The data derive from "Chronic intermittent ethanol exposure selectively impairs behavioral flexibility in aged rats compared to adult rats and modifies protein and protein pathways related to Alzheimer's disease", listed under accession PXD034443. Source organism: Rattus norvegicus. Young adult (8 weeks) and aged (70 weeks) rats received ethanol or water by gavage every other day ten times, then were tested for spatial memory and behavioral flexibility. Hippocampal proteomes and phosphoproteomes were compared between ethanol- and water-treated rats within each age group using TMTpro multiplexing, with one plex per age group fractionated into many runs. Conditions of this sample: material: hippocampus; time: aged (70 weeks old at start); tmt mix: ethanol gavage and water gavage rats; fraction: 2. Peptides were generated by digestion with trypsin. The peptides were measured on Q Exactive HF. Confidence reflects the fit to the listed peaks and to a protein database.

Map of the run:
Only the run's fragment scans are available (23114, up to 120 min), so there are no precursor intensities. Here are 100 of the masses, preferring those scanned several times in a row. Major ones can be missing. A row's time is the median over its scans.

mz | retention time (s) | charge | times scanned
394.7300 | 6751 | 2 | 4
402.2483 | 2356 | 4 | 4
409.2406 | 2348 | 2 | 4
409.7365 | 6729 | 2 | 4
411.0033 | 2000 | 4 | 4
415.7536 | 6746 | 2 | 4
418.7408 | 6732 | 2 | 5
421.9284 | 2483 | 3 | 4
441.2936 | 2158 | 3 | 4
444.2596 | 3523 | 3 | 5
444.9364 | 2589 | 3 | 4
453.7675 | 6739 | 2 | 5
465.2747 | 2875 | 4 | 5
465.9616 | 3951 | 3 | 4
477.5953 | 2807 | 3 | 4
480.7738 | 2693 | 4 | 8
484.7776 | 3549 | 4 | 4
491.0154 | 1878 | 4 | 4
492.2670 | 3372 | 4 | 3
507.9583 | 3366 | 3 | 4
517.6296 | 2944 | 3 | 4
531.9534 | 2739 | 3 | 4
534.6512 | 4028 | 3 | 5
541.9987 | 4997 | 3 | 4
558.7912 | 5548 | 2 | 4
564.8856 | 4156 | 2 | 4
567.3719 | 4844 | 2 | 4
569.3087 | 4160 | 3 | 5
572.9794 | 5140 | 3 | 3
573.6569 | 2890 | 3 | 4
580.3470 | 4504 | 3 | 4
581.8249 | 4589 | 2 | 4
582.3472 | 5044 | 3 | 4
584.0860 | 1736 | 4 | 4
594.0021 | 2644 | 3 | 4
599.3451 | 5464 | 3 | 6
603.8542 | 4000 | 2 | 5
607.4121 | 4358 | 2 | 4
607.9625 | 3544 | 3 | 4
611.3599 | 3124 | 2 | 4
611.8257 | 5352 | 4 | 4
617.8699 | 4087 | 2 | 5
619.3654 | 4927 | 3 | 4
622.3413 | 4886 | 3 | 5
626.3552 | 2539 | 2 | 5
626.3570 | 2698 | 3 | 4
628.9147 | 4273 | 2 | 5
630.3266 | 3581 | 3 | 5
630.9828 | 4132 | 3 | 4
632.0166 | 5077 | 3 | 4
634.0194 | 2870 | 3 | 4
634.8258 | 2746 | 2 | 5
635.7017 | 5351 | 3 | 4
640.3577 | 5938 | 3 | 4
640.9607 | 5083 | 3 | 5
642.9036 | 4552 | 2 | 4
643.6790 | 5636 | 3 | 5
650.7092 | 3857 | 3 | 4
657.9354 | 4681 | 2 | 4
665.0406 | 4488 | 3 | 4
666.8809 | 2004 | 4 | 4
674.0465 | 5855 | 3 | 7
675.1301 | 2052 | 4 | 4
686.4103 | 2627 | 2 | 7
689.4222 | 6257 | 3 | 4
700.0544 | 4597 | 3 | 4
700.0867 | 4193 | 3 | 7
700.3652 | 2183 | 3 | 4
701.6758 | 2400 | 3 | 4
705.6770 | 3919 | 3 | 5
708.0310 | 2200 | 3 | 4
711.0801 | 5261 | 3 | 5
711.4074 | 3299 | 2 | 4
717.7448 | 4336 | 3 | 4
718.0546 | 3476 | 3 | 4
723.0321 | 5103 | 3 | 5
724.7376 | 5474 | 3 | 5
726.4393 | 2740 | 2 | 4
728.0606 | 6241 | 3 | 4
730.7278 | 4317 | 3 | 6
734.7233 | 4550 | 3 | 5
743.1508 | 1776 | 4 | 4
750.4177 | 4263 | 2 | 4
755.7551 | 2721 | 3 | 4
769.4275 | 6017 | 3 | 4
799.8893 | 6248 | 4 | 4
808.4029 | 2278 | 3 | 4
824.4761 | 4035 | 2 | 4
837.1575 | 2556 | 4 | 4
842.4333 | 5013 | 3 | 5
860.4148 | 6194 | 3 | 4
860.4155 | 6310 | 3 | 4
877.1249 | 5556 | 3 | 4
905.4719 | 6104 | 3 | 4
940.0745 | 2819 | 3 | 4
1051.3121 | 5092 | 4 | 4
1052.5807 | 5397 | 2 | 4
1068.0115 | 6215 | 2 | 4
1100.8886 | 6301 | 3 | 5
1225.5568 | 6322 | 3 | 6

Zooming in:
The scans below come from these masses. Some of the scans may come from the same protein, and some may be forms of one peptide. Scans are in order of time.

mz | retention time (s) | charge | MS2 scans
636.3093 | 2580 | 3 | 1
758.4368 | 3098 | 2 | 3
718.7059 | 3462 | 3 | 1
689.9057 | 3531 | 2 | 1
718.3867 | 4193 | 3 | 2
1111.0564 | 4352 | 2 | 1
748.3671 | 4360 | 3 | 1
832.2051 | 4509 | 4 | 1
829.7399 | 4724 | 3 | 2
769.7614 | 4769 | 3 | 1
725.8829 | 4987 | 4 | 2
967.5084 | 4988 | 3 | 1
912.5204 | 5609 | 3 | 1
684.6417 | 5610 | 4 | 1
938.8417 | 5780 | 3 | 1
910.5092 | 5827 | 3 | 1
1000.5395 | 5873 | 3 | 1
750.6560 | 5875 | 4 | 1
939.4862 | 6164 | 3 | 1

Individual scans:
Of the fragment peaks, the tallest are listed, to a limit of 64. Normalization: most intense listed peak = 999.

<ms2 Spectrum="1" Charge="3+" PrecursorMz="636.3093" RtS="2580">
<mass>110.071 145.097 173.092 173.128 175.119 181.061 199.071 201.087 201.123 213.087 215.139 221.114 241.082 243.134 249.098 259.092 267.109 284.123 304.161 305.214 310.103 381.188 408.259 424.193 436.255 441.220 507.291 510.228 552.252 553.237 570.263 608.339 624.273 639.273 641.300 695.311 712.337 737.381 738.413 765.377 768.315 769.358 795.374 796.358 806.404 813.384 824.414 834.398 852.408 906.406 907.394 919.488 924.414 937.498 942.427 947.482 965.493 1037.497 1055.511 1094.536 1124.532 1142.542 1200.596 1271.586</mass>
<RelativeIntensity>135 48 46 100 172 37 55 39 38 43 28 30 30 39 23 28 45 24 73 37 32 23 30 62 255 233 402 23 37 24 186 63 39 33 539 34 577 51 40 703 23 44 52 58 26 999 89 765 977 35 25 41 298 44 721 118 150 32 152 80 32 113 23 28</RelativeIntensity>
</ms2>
Top candidate: (tmtpro)-MAEESLETAAEHER
Match confidence: 99%
Peak identities: 813.384 y7 | 852.408 b5 | 834.398 b5-18 | 942.427 y8 | 765.377 b4 | 712.337 y6 | 641.300 y5 | 507.291 b2 | 924.414 y8-18 | 436.255 b1 | 441.220 y3 | 570.263 y4 | 175.119 y1 | 1055.511 y9 | 965.493 b6 | 110.071 imm. H | 947.482 b6-18 | 1142.542 y10 | 173.128 internal-SL-28 | 824.414 a5 | 1094.536 b7 | 304.161 y2 | 608.339 a3 | 424.193 y3-17 | 796.358 y7-17 | 795.374 y7-18 | 737.381 a4 | 145.097 internal-TA-28 | 173.092 internal-TA | 267.109 internal-EH | 937.498 a6 | 201.087 internal-AE | 243.134 internal-LE | 624.273 y5-17 | 201.123 internal-SL | 552.252 y4-18 | 305.214 tag ion | 695.311 y6-17 | 1037.497 y9-18 | 1124.532 y10-18 | 241.082 internal-EE-18 | 221.114 y3(2+) | 408.259 a1 | 1271.586 y11 | 215.139 internal-LE-28 | 259.092 internal-EE | 553.237 y4-17 | 249.098 internal-EH-18

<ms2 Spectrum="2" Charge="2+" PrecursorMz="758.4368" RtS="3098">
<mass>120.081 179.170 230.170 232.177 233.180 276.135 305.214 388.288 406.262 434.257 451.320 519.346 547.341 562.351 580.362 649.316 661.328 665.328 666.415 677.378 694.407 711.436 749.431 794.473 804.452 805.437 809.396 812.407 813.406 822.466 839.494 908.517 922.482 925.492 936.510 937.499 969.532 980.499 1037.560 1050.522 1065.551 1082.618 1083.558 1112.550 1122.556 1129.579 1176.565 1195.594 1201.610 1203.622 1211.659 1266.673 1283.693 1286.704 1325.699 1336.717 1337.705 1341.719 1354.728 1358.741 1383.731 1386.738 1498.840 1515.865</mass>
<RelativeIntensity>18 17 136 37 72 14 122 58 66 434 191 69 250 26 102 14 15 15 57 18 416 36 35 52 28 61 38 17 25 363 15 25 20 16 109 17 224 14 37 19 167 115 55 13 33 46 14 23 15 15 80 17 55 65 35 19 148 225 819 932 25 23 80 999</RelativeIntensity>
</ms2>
Top candidate: (tmtpro)-EIFQNEK(tmtpro)
Match confidence: 99%
Peak identities: 1515.865 p | 434.257 b1 | 694.407 b3 | 822.466 b4 | 547.341 b2 | 969.532 y5 | 451.320 y1 | 1065.551 b6 | 305.214 tag ion | 1082.618 y6 | 936.510 b5 | 580.362 y2 | 519.346 a2 | 406.262 a1 | 805.437 b4-17 | 666.415 a3 | 794.473 a4 | 1037.560 a6 | 749.431 p-18(2+) | 804.452 b4-18 | 562.351 y2-18 | 908.517 a5 | 120.081 imm. F | 677.378 y3-17

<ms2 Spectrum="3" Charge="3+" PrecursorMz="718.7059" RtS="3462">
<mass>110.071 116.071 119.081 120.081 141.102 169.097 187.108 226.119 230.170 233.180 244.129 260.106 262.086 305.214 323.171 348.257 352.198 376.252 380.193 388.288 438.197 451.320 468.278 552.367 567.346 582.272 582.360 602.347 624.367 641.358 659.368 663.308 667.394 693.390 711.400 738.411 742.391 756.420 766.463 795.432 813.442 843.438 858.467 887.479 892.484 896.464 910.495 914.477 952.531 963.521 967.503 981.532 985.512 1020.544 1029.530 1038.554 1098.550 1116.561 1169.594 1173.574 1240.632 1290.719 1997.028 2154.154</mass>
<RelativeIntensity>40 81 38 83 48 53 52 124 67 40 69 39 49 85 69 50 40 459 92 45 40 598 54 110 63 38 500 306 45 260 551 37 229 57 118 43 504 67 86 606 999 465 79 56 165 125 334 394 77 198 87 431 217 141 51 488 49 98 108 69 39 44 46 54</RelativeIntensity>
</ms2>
Top candidate: (tmtpro)-APEGPGPAGMAATC(cam)MK(tmtpro)
Match confidence: 99%
Peak identities: 813.442 b6 | 795.432 b6-18 | 451.320 y1 | 659.368 b4 | 742.391 y3 | 582.360 y2 | 1038.554 b9 | 843.438 y4 | 376.252 b1 | 981.532 b8 | 914.477 y5 | 910.495 b7 | 602.347 b3 | 641.358 b4-18 | 985.512 y6 | 963.521 b8-18 | 892.484 b7-18 | 1020.544 b9-18 | 896.464 y5-18 | 226.119 internal-GPA | 1169.594 b10 | 1116.561 y7 | 380.193 internal-PGPAG | 967.503 y6-18 | 305.214 tag ion | 244.129 internal-AAT | 1173.574 y8 | 323.171 internal-PGPA | 756.420 b5 | 169.097 internal-PA | 348.257 a1 | 1098.550 y7-18 | 262.086 internal-TC(cam) | 141.102 internal-PA-28 | 738.411 b5-18 | 438.197 internal-PEGPG | 260.106 internal-AGM | 1240.632 b11

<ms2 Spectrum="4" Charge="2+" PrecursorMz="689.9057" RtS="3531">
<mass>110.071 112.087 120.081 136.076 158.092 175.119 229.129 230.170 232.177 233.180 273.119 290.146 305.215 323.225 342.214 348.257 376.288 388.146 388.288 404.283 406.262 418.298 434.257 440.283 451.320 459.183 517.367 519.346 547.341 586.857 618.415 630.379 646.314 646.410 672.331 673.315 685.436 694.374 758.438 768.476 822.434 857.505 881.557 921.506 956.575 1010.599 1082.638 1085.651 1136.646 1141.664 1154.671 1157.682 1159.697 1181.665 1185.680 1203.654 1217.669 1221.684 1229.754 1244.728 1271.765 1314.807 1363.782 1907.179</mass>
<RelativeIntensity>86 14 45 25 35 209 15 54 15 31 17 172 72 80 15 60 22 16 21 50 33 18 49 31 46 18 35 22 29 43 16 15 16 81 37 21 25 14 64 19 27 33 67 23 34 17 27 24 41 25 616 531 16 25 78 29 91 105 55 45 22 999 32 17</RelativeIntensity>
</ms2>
Top candidate: (tmtpro)-ELM(ox)QVVLAR
Match confidence: 90%
Peak identities: 175.119 y1 | 305.215 tag ion | 881.557 y8-64 | 758.438 b4-64 | 434.257 b1 | 158.092 y1-17 | 956.575 b6-64 | 857.505 b5-64 | 406.262 a1 | 547.341 b2 | 822.434 b4 | 685.436 y6 | 921.506 b5 | 519.346 a2 | 768.476 y7-64 | 229.129 y2-17 | 342.214 y3-17 | 630.379 b3-64 | 112.087 imm. R-17 | 694.374 b3

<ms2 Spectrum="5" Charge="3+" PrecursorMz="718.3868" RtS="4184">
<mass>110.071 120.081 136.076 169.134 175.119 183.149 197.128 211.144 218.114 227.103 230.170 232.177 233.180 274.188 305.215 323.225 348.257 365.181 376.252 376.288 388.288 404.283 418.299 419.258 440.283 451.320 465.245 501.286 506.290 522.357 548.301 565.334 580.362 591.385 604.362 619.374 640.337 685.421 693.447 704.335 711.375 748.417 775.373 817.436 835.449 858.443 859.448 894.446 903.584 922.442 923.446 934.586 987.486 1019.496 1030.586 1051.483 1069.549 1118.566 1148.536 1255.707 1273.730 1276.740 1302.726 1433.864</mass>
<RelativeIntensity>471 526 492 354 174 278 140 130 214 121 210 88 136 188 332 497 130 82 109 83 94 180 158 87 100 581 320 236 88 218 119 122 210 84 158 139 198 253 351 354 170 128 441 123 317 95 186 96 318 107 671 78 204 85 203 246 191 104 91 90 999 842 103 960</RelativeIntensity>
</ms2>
Top candidate: (tmtpro)-LM(ox)NEDPVYSVYAK(tmtpro)
Match confidence: 99%
Peak identities: 923.446 b5 | 451.320 y1 | 136.076 imm. Y | 305.215 tag ion | 685.421 y3 | 522.357 y2 | 859.448 b5-64 | 418.299 b1 | 565.334 b2

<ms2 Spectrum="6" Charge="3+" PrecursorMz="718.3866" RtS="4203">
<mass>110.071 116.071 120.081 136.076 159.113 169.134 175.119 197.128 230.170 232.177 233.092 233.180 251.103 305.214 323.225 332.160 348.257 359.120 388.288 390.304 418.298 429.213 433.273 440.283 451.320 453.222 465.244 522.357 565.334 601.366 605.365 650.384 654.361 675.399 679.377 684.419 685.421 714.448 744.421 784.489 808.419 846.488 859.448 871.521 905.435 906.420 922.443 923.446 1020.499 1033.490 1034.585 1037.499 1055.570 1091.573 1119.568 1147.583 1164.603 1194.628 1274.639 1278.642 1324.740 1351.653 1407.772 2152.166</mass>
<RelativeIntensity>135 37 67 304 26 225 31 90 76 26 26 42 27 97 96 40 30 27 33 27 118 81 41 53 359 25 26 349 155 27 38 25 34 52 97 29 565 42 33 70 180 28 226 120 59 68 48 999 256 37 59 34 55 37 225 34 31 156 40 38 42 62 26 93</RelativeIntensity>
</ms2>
The same precursor as scan 5 and at about the same time. Recurring here: scan 5's b1, b2, b5, y1, y2 and y3.
Top candidate: (tmtpro)-LM(ox)NEDPVYSVYAK(tmtpro)
Match confidence: 99%
Peak identities: 923.446 b5 | 685.421 y3 | 451.320 y1 | 522.357 y2 | 136.076 imm. Y | 1020.499 b6 | 859.448 b5-64 | 1119.568 b7 | 169.134 internal-PV-28 | 808.419 b4 | 565.334 b2 | 871.521 y5 | 418.298 b1 | 305.214 tag ion | 679.377 b3 | 197.128 internal-PV | 784.489 y4 | 906.420 b5-17 | 1351.653 b9-18 | 1034.585 y6 | 905.435 b5-18 | 1055.570 b7-64 | 1091.573 a7 | 744.421 b4-64 | 359.120 internal-NED | 390.304 a1 | 251.103 internal-YS | 233.092 internal-YS-18

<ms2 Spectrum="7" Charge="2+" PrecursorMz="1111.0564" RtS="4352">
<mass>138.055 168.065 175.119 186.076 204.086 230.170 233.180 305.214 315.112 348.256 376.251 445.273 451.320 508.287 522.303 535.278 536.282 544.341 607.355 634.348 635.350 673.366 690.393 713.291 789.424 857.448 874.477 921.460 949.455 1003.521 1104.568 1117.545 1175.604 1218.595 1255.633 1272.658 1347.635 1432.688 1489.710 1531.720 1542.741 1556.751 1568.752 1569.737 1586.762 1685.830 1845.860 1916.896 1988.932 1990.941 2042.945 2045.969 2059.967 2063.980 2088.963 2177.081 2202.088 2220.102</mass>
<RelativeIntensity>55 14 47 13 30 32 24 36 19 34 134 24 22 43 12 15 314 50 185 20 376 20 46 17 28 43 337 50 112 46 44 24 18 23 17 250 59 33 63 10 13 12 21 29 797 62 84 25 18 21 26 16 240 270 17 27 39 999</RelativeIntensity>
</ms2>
Top candidate: (tmtpro)-AC(cam)VPGC(cam)PATEPSPASFLR
Match confidence: 99%
Peak identities: 1586.762 y15 | 635.350 b3 | 874.477 y8 | 536.282 b2 | 1272.658 y12 | 607.355 a3 | 376.251 b1 | 949.455 b6 | 1845.860 y17 | 1489.710 y14 | 1685.830 y16 | 1347.635 b10 | 921.460 a6 | 175.119 y1 | 690.393 y6 | 1003.521 y9 | 1104.568 y10 | 857.448 y8-17 | 508.287 a2 | 305.214 tag ion | 348.256 a1 | 1432.688 y13 | 1569.737 y15-17 | 789.424 b5 | 1117.545 b8 | 1218.595 b9 | 1568.752 y15-18 | 673.366 y6-17 | 315.112 internal-PGC(cam) | 1175.604 y11 | 1255.633 y12-17 | 522.303 y4 | 1531.720 b12

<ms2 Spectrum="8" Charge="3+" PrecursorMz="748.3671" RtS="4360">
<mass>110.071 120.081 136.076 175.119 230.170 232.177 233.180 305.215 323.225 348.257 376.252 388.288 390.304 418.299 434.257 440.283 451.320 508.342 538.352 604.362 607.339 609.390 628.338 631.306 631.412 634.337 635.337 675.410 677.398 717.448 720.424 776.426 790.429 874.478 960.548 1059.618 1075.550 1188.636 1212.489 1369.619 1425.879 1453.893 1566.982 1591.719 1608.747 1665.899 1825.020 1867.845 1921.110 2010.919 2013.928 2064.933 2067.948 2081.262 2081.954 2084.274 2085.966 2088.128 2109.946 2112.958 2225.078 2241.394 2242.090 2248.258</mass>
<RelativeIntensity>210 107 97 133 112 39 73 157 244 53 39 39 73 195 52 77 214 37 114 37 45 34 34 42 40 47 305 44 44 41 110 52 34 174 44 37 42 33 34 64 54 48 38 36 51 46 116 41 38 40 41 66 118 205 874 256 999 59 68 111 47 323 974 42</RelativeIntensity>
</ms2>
Top candidate: none found

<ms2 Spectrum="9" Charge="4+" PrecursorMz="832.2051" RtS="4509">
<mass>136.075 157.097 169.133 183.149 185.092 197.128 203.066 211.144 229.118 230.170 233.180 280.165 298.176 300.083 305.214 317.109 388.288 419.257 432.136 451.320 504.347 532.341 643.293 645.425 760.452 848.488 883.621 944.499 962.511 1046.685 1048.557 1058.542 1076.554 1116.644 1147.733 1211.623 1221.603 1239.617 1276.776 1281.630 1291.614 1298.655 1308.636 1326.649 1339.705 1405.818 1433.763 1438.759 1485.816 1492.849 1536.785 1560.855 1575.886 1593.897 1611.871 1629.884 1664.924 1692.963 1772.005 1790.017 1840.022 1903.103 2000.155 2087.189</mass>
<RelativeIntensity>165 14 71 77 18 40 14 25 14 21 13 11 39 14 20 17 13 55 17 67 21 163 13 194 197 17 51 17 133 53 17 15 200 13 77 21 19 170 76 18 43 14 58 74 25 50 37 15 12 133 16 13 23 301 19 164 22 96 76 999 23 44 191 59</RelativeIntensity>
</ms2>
Top candidate: (tmtpro)-NILDSDNYSPIPVTSEETYK(tmtpro)K(tmtpro)
Match confidence: 99%
Peak identities: 1790.017 y10 | 1593.897 y8 | 1076.554 b7 | 760.452 b4 | 645.425 b3 | 2000.155 y12 | 1239.617 b8 | 136.075 imm. Y | 532.341 b2 | 1492.849 y7 | 962.511 b6 | 1692.963 y9 | 1147.733 y4 | 183.149 internal-PI-28 | 1276.776 y5 | 1772.005 y10-18 | 1326.649 b9 | 169.133 internal-PV-28 | 451.320 y1 | 2087.189 y13 | 1308.636 b9-18 | 419.257 b1 | 1046.685 y3 | 883.621 y2 | 1405.818 y6 | 1903.103 y11 | 197.128 internal-PV | 298.176 internal-SPI | 211.144 internal-PI | 1575.886 y8-18 | 504.347 a2 | 1211.623 a8 | 305.214 tag ion | 1221.603 b8-18 | 185.092 internal-SP | 317.109 internal-SDN | 944.499 b6-18 | 1048.557 a7 | 432.136 internal-DSDN | 1536.785 b11 | 1058.542 b7-18 | 229.118 internal-LD | 1298.655 a9 | 157.097 internal-SP-28 | 203.066 internal-DS | 643.293 internal-PVTSEE | 280.165 internal-SPI-18

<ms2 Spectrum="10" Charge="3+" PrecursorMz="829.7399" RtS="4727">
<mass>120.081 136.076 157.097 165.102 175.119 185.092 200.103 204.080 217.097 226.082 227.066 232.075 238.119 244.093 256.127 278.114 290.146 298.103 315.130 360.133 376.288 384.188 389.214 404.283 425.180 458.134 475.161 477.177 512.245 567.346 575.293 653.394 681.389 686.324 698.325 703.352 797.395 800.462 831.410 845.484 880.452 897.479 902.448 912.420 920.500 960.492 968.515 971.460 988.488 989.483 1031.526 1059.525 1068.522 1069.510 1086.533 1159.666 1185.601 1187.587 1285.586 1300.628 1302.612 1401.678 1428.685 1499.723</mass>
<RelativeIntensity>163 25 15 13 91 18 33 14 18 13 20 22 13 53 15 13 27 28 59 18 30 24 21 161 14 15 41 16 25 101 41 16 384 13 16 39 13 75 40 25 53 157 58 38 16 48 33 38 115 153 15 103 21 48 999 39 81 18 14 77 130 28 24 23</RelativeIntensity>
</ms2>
Top candidate: (tmtpro)-VYNFC(cam)AQDVPSAQQWVDR
Match confidence: 99%
Peak identities: 1086.533 y9 | 681.389 b3 | 120.081 imm. F | 404.283 b1 | 989.483 y8 | 1302.612 b8 | 988.488 b5 | 1059.525 b6 | 567.346 b2 | 175.119 y1 | 1185.601 y10 | 1300.628 y11 | 315.130 internal-AQD | 902.448 y7 | 244.093 internal-QD | 1069.510 y9-17 | 960.492 a5 | 575.293 y4 | 475.161 internal-C(cam)AQD | 831.410 y6 | 703.352 y5 | 971.460 b5-17 | 200.103 internal-AQ | 376.288 a1 | 1401.678 b9 | 290.146 y2 | 512.245 internal-PSAQQ | 136.076 imm. Y | 1428.685 y12 | 384.188 internal-PSAQ | 1499.723 y13 | 232.075 internal-C(cam)A | 389.214 y3 | 1068.522 y9-18 | 1187.587 b7 | 185.092 internal-PS | 360.133 internal-C(cam)AQ | 698.325 internal-PSAQQW | 653.394 a3 | 256.127 internal-PSA | 157.097 internal-PS-28 | 1031.526 a6 | 204.080 internal-C(cam)A-28 | 425.180 internal-YNF | 1285.586 b8-17 | 686.324 y5-17 | 238.119 internal-PSA-18 | 278.114 internal-YN

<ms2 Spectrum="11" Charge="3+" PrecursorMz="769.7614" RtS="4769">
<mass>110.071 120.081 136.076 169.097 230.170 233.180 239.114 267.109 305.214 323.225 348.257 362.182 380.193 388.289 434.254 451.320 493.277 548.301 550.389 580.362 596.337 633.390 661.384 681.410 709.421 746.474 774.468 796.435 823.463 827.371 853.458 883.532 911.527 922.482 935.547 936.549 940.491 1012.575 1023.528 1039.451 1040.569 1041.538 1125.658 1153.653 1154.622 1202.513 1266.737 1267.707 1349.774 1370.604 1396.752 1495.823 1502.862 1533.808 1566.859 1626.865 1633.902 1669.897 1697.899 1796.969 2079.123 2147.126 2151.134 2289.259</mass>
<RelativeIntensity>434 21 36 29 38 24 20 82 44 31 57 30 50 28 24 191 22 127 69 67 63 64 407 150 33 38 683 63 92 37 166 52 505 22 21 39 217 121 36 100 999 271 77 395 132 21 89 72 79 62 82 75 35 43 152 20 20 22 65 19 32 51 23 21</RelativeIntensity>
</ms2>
Top candidate: (tmtpro)-ENIIHELLTSGDTEK(tmtpro)
Match confidence: 99%
Peak identities: 1040.569 b6 | 774.468 b4 | 911.527 b5 | 110.071 imm. H | 661.384 b3 | 1153.653 b7 | 1041.538 y7 | 940.491 y6 | 451.320 y1 | 853.458 y5 | 681.410 y3 | 1154.622 y8 | 548.301 b2 | 1012.575 a6 | 1266.737 b8 | 1396.752 y10 | 267.109 internal-HE | 1349.774 b9-18 | 1125.658 a7 | 1267.707 y9 | 580.362 y2 | 633.390 a3 | 796.435 y4 | 883.532 a5 | 380.193 internal-IHE | 305.214 tag ion | 1533.808 y11 | 746.474 a4 | 362.182 internal-IHE-18 | 434.254 b1 | 493.277 internal-IIHE | 922.482 y6-18 | 1626.865 b12 | 239.114 internal-HE-28
Apparently also in the isolation window: (tmtpro)-YQLNLPAYPDTEC(cam)VYR, 3+, precursor 769.39. Ions: 596.337 b2 | 709.421 b3 | 823.463 b4 | 827.371 y6 | 936.549 b5 | 1039.451 y8 | 1202.513 y9 | 1370.604 y11

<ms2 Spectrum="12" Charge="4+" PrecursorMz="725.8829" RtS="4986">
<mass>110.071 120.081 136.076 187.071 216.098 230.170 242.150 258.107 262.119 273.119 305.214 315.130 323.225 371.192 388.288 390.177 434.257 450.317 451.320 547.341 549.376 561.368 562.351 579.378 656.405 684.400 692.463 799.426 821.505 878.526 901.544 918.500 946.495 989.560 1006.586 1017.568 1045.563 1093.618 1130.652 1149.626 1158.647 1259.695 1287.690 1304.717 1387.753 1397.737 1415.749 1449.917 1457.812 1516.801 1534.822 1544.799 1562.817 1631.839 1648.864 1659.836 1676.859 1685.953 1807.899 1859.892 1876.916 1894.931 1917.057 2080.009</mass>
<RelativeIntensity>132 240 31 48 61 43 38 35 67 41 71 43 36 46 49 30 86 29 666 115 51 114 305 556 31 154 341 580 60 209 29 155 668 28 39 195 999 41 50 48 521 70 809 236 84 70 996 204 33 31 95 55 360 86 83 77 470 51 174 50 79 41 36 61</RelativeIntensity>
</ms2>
Top candidate: (tmtpro)-EIHDFVLEQFNMSQGELQK(tmtpro)
Match confidence: 99%
Peak identities: 1045.563 b6 | 1415.749 b9 | 1287.690 b8 | 946.495 b5 | 451.320 y1 | 799.426 b4 | 579.378 y2 | 1158.647 b7 | 1676.859 b11 | 1562.817 b10 | 692.463 y3 | 562.351 y2-17 | 120.081 imm. F | 878.526 y5 | 1017.568 a6 | 1807.899 b12 | 918.500 a5 | 684.400 b3 | 110.071 imm. H | 547.341 b2 | 561.368 y2-18 | 1534.822 a10 | 434.257 b1 | 1387.753 a9 | 1648.864 a11 | 1876.916 b13-18 | 1659.836 b11-17 | 305.214 tag ion | 1397.737 b9-18 | 1259.695 a8 | 262.119 internal-FN | 216.098 internal-SQ | 2080.009 b15 | 821.505 y4 | 1544.799 b10-18 | 1130.652 a7 | 187.071 internal-GE | 371.192 internal-LEQ | 315.130 internal-QGE | 1093.618 y7 | 1894.931 b13 | 273.119 internal-SQG | 1006.586 y6 | 242.150 internal-LQ | 258.107 internal-EQ | 656.405 a3 | 390.177 internal-QFN | 989.560 y6-17

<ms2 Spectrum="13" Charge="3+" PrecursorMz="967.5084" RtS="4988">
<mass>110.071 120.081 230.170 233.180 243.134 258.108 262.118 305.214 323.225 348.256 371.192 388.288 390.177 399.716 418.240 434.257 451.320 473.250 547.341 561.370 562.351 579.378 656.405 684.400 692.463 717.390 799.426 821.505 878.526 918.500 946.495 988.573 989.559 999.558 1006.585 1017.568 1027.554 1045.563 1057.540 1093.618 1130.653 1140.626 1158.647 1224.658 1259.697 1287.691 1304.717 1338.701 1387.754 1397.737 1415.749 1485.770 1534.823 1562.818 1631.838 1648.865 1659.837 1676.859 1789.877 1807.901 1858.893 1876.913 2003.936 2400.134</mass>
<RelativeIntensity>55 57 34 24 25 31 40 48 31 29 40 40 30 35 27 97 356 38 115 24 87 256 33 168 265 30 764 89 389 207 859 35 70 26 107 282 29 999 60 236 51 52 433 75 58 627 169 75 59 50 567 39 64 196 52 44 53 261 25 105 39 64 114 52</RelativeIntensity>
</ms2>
Same neutral mass as scan 12, in a different charge state and at about the same time. Recurring here: scan 12's b12, y1, y2, y3, y4, y5, y6 and y7.
Top candidate: (tmtpro)-EIHDFVLEQFNMSQGELQK(tmtpro)
Match confidence: 99%
Peak identities: 1045.563 b6 | 946.495 b5 | 799.426 b4 | 1287.691 b8 | 1415.749 b9 | 1158.647 b7 | 878.526 y5 | 451.320 y1 | 1017.568 a6 | 692.463 y3 | 1676.859 b11 | 579.378 y2 | 1093.618 y7 | 918.500 a5 | 1562.818 b10 | 684.400 b3 | 547.341 b2 | 1006.585 y6 | 1807.901 b12 | 434.257 b1 | 821.505 y4 | 562.351 y2-17 | 1338.701 y9 | 1224.658 y8 | 989.559 y6-17 | 1534.823 a10 | 1876.913 b13-18 | 1387.754 a9 | 1259.697 a8 | 120.081 imm. F | 110.071 imm. H | 1659.837 b11-17 | 1130.653 a7 | 1397.737 b9-18 | 305.214 tag ion | 1648.865 a11 | 371.192 internal-LEQ | 262.118 internal-FN | 1485.770 y10 | 988.573 y6-18 | 656.405 a3 | 258.108 internal-EQ | 390.177 internal-QFN | 1027.554 b6-18 | 243.134 internal-LE | 1789.877 b12-18 | 561.370 y2-18

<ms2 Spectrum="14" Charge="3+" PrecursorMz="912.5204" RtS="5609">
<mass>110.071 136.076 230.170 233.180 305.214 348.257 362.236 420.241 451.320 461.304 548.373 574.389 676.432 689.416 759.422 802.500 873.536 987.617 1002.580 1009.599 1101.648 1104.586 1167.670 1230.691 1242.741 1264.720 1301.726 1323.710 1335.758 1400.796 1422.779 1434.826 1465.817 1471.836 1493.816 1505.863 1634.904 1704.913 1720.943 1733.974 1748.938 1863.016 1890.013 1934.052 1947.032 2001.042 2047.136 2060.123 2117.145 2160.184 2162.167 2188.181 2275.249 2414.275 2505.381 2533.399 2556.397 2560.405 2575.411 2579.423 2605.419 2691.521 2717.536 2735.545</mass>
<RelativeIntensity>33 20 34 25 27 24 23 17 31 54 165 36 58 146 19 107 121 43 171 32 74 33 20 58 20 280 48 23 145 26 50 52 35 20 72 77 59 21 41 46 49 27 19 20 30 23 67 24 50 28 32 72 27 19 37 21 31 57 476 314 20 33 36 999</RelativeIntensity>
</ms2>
Top candidate: unidentified

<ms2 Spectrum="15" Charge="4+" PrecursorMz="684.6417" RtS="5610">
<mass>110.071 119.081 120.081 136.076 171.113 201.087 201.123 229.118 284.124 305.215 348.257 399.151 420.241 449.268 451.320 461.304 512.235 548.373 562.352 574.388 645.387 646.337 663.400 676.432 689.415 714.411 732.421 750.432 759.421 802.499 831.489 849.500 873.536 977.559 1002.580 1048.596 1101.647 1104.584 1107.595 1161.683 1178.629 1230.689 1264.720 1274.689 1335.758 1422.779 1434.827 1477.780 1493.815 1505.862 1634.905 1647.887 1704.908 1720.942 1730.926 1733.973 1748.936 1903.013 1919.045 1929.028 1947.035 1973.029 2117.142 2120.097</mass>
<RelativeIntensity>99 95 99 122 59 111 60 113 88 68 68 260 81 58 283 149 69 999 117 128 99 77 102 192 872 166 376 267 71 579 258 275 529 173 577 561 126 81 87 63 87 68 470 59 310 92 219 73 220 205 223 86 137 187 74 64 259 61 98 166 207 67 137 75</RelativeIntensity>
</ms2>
Top candidate: no peptide assigned

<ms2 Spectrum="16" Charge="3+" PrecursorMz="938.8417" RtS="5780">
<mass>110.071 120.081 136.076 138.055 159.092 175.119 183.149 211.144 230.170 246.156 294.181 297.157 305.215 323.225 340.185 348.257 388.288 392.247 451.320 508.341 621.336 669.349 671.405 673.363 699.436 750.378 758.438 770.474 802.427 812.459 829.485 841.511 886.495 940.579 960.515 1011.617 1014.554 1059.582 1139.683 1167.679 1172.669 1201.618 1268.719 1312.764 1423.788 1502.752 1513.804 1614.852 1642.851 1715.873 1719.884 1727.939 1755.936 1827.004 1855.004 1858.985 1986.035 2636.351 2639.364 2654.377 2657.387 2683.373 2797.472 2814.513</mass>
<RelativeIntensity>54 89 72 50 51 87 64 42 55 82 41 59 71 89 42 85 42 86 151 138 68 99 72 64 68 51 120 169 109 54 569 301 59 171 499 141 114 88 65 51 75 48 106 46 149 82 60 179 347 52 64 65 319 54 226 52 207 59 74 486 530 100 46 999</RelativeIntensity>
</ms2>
Top candidate: (tmtpro)-GVRPDPLQQW(diox)ELVPIEVFEAR
Match confidence: 90%
Peak identities: 2814.513 p | 829.485 b5 | 960.515 y8 | 1642.851 b11 | 1755.936 b12 | 1855.004 b13 | 1986.035 y16 | 1614.852 a11 | 120.081 imm. F | 1059.582 y9 | 175.119 y1 | 1502.752 y12-17 | 246.156 y2 | 1172.669 y10 | 305.215 tag ion | 621.336 y5 | 1727.939 a12 | 1139.683 a8 | 1513.804 b10 | 812.459 b5-17 | 1827.004 a13 | 750.378 y6 | 1167.679 b8 | 159.092 imm. W | 340.185 internal-PIE

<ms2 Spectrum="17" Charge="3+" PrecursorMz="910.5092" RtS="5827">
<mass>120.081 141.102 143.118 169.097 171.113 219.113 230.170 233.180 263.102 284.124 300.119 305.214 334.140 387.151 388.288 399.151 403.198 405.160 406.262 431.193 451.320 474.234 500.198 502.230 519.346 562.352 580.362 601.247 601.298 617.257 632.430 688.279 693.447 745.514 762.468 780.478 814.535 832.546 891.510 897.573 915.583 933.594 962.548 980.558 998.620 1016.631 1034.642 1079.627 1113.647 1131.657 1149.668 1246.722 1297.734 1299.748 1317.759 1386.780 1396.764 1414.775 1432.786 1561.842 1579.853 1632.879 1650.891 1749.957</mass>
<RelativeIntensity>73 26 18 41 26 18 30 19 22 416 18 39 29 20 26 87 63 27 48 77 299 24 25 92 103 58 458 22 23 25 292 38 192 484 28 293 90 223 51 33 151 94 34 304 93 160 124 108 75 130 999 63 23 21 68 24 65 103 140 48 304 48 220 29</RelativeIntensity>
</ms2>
Top candidate: (tmtpro)-TILLSTTDPADFAVAESLEK(tmtpro)
Match confidence: 99%
Peak identities: 1149.668 b8 | 745.514 b4 | 580.362 y2 | 284.124 internal-DPA | 980.558 y6 | 1579.853 b12 | 451.320 y1 | 780.478 y4 | 632.430 b3 | 832.546 b5 | 1650.891 b13 | 693.447 y3 | 1016.631 b7-18 | 915.583 b6-18 | 1432.786 b11 | 1131.657 b8-18 | 1034.642 b7 | 1079.627 y7 | 519.346 b2 | 1414.775 b11-18 | 933.594 b6 | 502.230 internal-PADFA | 814.535 b5-18 | 399.151 internal-DPAD | 431.193 internal-PADF | 120.081 imm. F | 1317.759 b10 | 1246.722 b9 | 562.352 y2-18 | 891.510 y5-18 | 1632.879 b13-18 | 406.262 b1 | 1561.842 b12-18 | 169.097 internal-PA | 305.214 tag ion | 962.548 y6-18 | 334.140 internal-ADF | 1749.957 b14 | 762.468 y4-18 | 405.160 internal-STTD | 171.113 internal-AV | 141.102 internal-PA-28 | 1297.734 y9 | 601.298 internal-PADFAV | 263.102 internal-DF | 1299.748 b10-18 | 219.113 internal-FA | 143.118 internal-AV-28

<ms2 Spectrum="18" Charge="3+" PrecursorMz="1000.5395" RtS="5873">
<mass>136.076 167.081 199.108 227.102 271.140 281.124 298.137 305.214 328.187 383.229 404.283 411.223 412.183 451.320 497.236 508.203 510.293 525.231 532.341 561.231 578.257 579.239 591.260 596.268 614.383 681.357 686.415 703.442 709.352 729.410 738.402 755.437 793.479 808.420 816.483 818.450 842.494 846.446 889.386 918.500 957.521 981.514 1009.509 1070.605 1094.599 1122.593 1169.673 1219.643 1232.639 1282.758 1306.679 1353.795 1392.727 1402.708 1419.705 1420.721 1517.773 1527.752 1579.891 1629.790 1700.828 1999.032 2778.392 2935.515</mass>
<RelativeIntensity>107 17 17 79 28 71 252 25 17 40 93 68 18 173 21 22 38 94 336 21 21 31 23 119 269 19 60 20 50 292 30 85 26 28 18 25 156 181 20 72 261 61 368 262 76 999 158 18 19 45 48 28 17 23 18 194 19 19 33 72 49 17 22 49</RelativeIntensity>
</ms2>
Top candidate: (tmtpro)-VQPGC(cam)YLPSNPEAIVLDIDYK(tmtpro)
Match confidence: 99%
Peak identities: 1122.593 b7 | 1009.509 b6 | 532.341 b2 | 729.410 y3 | 614.383 y2 | 1070.605 y6 | 957.521 y5 | 1420.721 b10 | 846.446 b5 | 451.320 y1 | 1169.673 y7 | 842.494 y4 | 596.268 internal-PSNPEA | 136.076 imm. Y | 525.231 internal-PSNPE | 404.283 b1 | 227.102 internal-PE | 1094.599 a7 | 1629.790 b12-17 | 411.223 internal-PEAI | 981.514 a6 | 686.415 b4 | 1700.828 b13-17 | 1306.679 b9 | 1282.758 y8 | 510.293 internal-PEAIV | 1579.891 y11 | 1353.795 y9 | 305.214 tag ion | 818.450 a5 | 1402.708 b10-18 | 591.260 internal-PGC(cam)YL | 1517.773 b11 | 412.183 internal-NPEA | 1219.643 b8 | 199.108 internal-PE-28 | 328.187 internal-VLD | 1392.727 a10

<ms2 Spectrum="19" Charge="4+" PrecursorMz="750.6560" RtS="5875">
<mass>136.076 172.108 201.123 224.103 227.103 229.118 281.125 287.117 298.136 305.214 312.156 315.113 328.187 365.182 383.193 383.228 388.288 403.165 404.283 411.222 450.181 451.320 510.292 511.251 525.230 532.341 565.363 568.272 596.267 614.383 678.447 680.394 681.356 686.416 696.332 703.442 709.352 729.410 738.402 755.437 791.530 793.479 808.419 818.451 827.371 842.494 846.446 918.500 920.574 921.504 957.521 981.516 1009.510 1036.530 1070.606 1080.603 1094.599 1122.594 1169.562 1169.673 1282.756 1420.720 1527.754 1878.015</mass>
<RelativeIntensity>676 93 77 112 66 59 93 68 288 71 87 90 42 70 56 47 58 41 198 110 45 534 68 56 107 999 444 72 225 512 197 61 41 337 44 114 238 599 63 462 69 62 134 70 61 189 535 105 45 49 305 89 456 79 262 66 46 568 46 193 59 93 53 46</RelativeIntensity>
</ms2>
Same neutral mass as scan 18, in a different charge state and at about the same time. Shared peaks include that scan's y1, y2, y3, y4, y5, y6, y7 and y8.
Top candidate: (tmtpro)-VQPGC(cam)YLPSNPEAIVLDIDYK(tmtpro)
Match confidence: 99%
Peak identities: 532.341 b2 | 136.076 imm. Y | 729.410 y3 | 1122.594 b7 | 846.446 b5 | 451.320 y1 | 614.383 y2 | 1009.510 b6 | 686.416 b4 | 957.521 y5 | 1070.606 y6 | 596.267 internal-PSNPEA | 404.283 b1 | 1169.673 y7 | 842.494 y4 | 411.222 internal-PEAI | 525.230 internal-PSNPE | 1420.720 b10 | 315.113 internal-PGC(cam) | 981.516 a6 | 201.123 internal-LD-28 | 305.214 tag ion | 818.451 a5 | 510.292 internal-PEAIV | 227.103 internal-PE | 229.118 internal-LD | 1282.756 y8 | 1878.015 y14 | 1094.599 a7 | 328.187 internal-VLD

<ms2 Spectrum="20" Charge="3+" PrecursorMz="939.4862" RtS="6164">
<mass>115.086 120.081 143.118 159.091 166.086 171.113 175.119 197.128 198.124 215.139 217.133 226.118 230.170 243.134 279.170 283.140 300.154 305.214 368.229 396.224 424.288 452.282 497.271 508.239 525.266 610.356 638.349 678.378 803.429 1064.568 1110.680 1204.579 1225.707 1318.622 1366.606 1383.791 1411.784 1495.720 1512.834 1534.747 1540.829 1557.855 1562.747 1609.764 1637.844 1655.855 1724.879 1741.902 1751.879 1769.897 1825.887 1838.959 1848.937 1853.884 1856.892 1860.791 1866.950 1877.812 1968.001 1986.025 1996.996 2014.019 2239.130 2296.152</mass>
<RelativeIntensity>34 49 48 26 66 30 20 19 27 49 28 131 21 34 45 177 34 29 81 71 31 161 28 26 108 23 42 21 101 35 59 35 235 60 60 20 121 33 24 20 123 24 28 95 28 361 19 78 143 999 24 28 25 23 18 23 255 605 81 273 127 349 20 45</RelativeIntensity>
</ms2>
Top candidate: (tmtpro)-FPEK(tmtpro)DWEDNPFPQGIELF
Match confidence: 99%
Peak identities: 1769.897 b9 | 1655.855 b8 | 2014.019 b11 | 1986.025 a11 | 1866.950 b10 | 1225.707 b5 | 283.140 internal-PQG | 452.282 b1 | 1751.879 b9-18 | 226.118 internal-PQ | 1996.996 b11-17 | 1540.829 b7 | 1411.784 b6 | 525.266 internal-PQGIE | 803.429 y7 | 1741.902 a9 | 396.224 internal-PQGI | 166.086 y1 | 1110.680 b4 | 120.081 imm. F | 215.139 internal-IE-28 | 143.118 internal-GI-28 | 279.170 y2 | 2296.152 b14 | 638.349 internal-PQGIEL | 300.154 internal-GIE | 243.134 internal-IE | 424.288 a1 | 171.113 internal-GI | 305.214 tag ion | 1838.959 a10 | 1637.844 b8-18 | 198.124 internal-PQ-28 | 159.091 imm. W | 1848.937 b10-18 | 1512.834 a7 | 678.378 b3 | 1383.791 a6 | 2239.130 b13

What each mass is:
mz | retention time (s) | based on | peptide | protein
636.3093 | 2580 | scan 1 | (tmtpro)-MAEESLETAAEHER | Exoc6b
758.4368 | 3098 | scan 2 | (tmtpro)-EIFQNEK(tmtpro) | Nnt
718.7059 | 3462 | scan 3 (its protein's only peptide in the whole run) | (tmtpro)-APEGPGPAGMAATC(cam)MK(tmtpro) | Plch2 (rests on one peptide)
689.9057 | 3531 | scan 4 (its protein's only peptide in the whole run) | (tmtpro)-ELM(ox)QVVLAR | Ap1s1 (rests on one peptide)
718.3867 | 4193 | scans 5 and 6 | (tmtpro)-LM(ox)NEDPVYSVYAK(tmtpro) | Stam
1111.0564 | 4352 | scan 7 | (tmtpro)-AC(cam)VPGC(cam)PATEPSPASFLR | Sbf1
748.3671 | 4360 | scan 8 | no label | -
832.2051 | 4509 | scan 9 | (tmtpro)-NILDSDNYSPIPVTSEETYK(tmtpro)K(tmtpro) | Exoc6b
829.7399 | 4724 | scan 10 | (tmtpro)-VYNFC(cam)AQDVPSAQQWVDR | Sbf1
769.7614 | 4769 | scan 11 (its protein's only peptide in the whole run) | (tmtpro)-ENIIHELLTSGDTEK(tmtpro) | Fastkd2 (rests on one peptide)
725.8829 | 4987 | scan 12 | (tmtpro)-EIHDFVLEQFNMSQGELQK(tmtpro) | Pi4ka
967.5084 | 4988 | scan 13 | (tmtpro)-EIHDFVLEQFNMSQGELQK(tmtpro) | Pi4ka
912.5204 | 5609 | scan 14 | no label | -
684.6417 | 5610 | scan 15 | no label | -
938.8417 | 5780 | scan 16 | (tmtpro)-GVRPDPLQQW(diox)ELVPIEVFEAR | Sbf1
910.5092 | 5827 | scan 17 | (tmtpro)-TILLSTTDPADFAVAESLEK(tmtpro) | Afdn
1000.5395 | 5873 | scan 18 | (tmtpro)-VQPGC(cam)YLPSNPEAIVLDIDYK(tmtpro) | Pi4ka
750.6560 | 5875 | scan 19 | (tmtpro)-VQPGC(cam)YLPSNPEAIVLDIDYK(tmtpro) | Pi4ka
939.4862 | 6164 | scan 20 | (tmtpro)-FPEK(tmtpro)DWEDNPFPQGIELF | Sbf1

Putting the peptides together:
- Scans 1 and 9: 2 peptides of Exocyst complex component (Exoc6b, A0ABK0M2U2). These scans cover residues 6-19 and 446-466 of its 814 residues.
- Scans 7, 10, 16 and 20: 4 peptides of SET binding factor 1 (Sbf1, M0RAP5). These scans cover residues 31-48, 1363-1383, 1395-1412 and 1868-1885 of its 1893 residues.
- Scans 12, 13, 18 and 19: 2 peptides of Phosphatidylinositol 4-kinase alpha (Pi4ka, O08662). These scans cover residues 392-410 and 1764-1784 of its 2096 residues.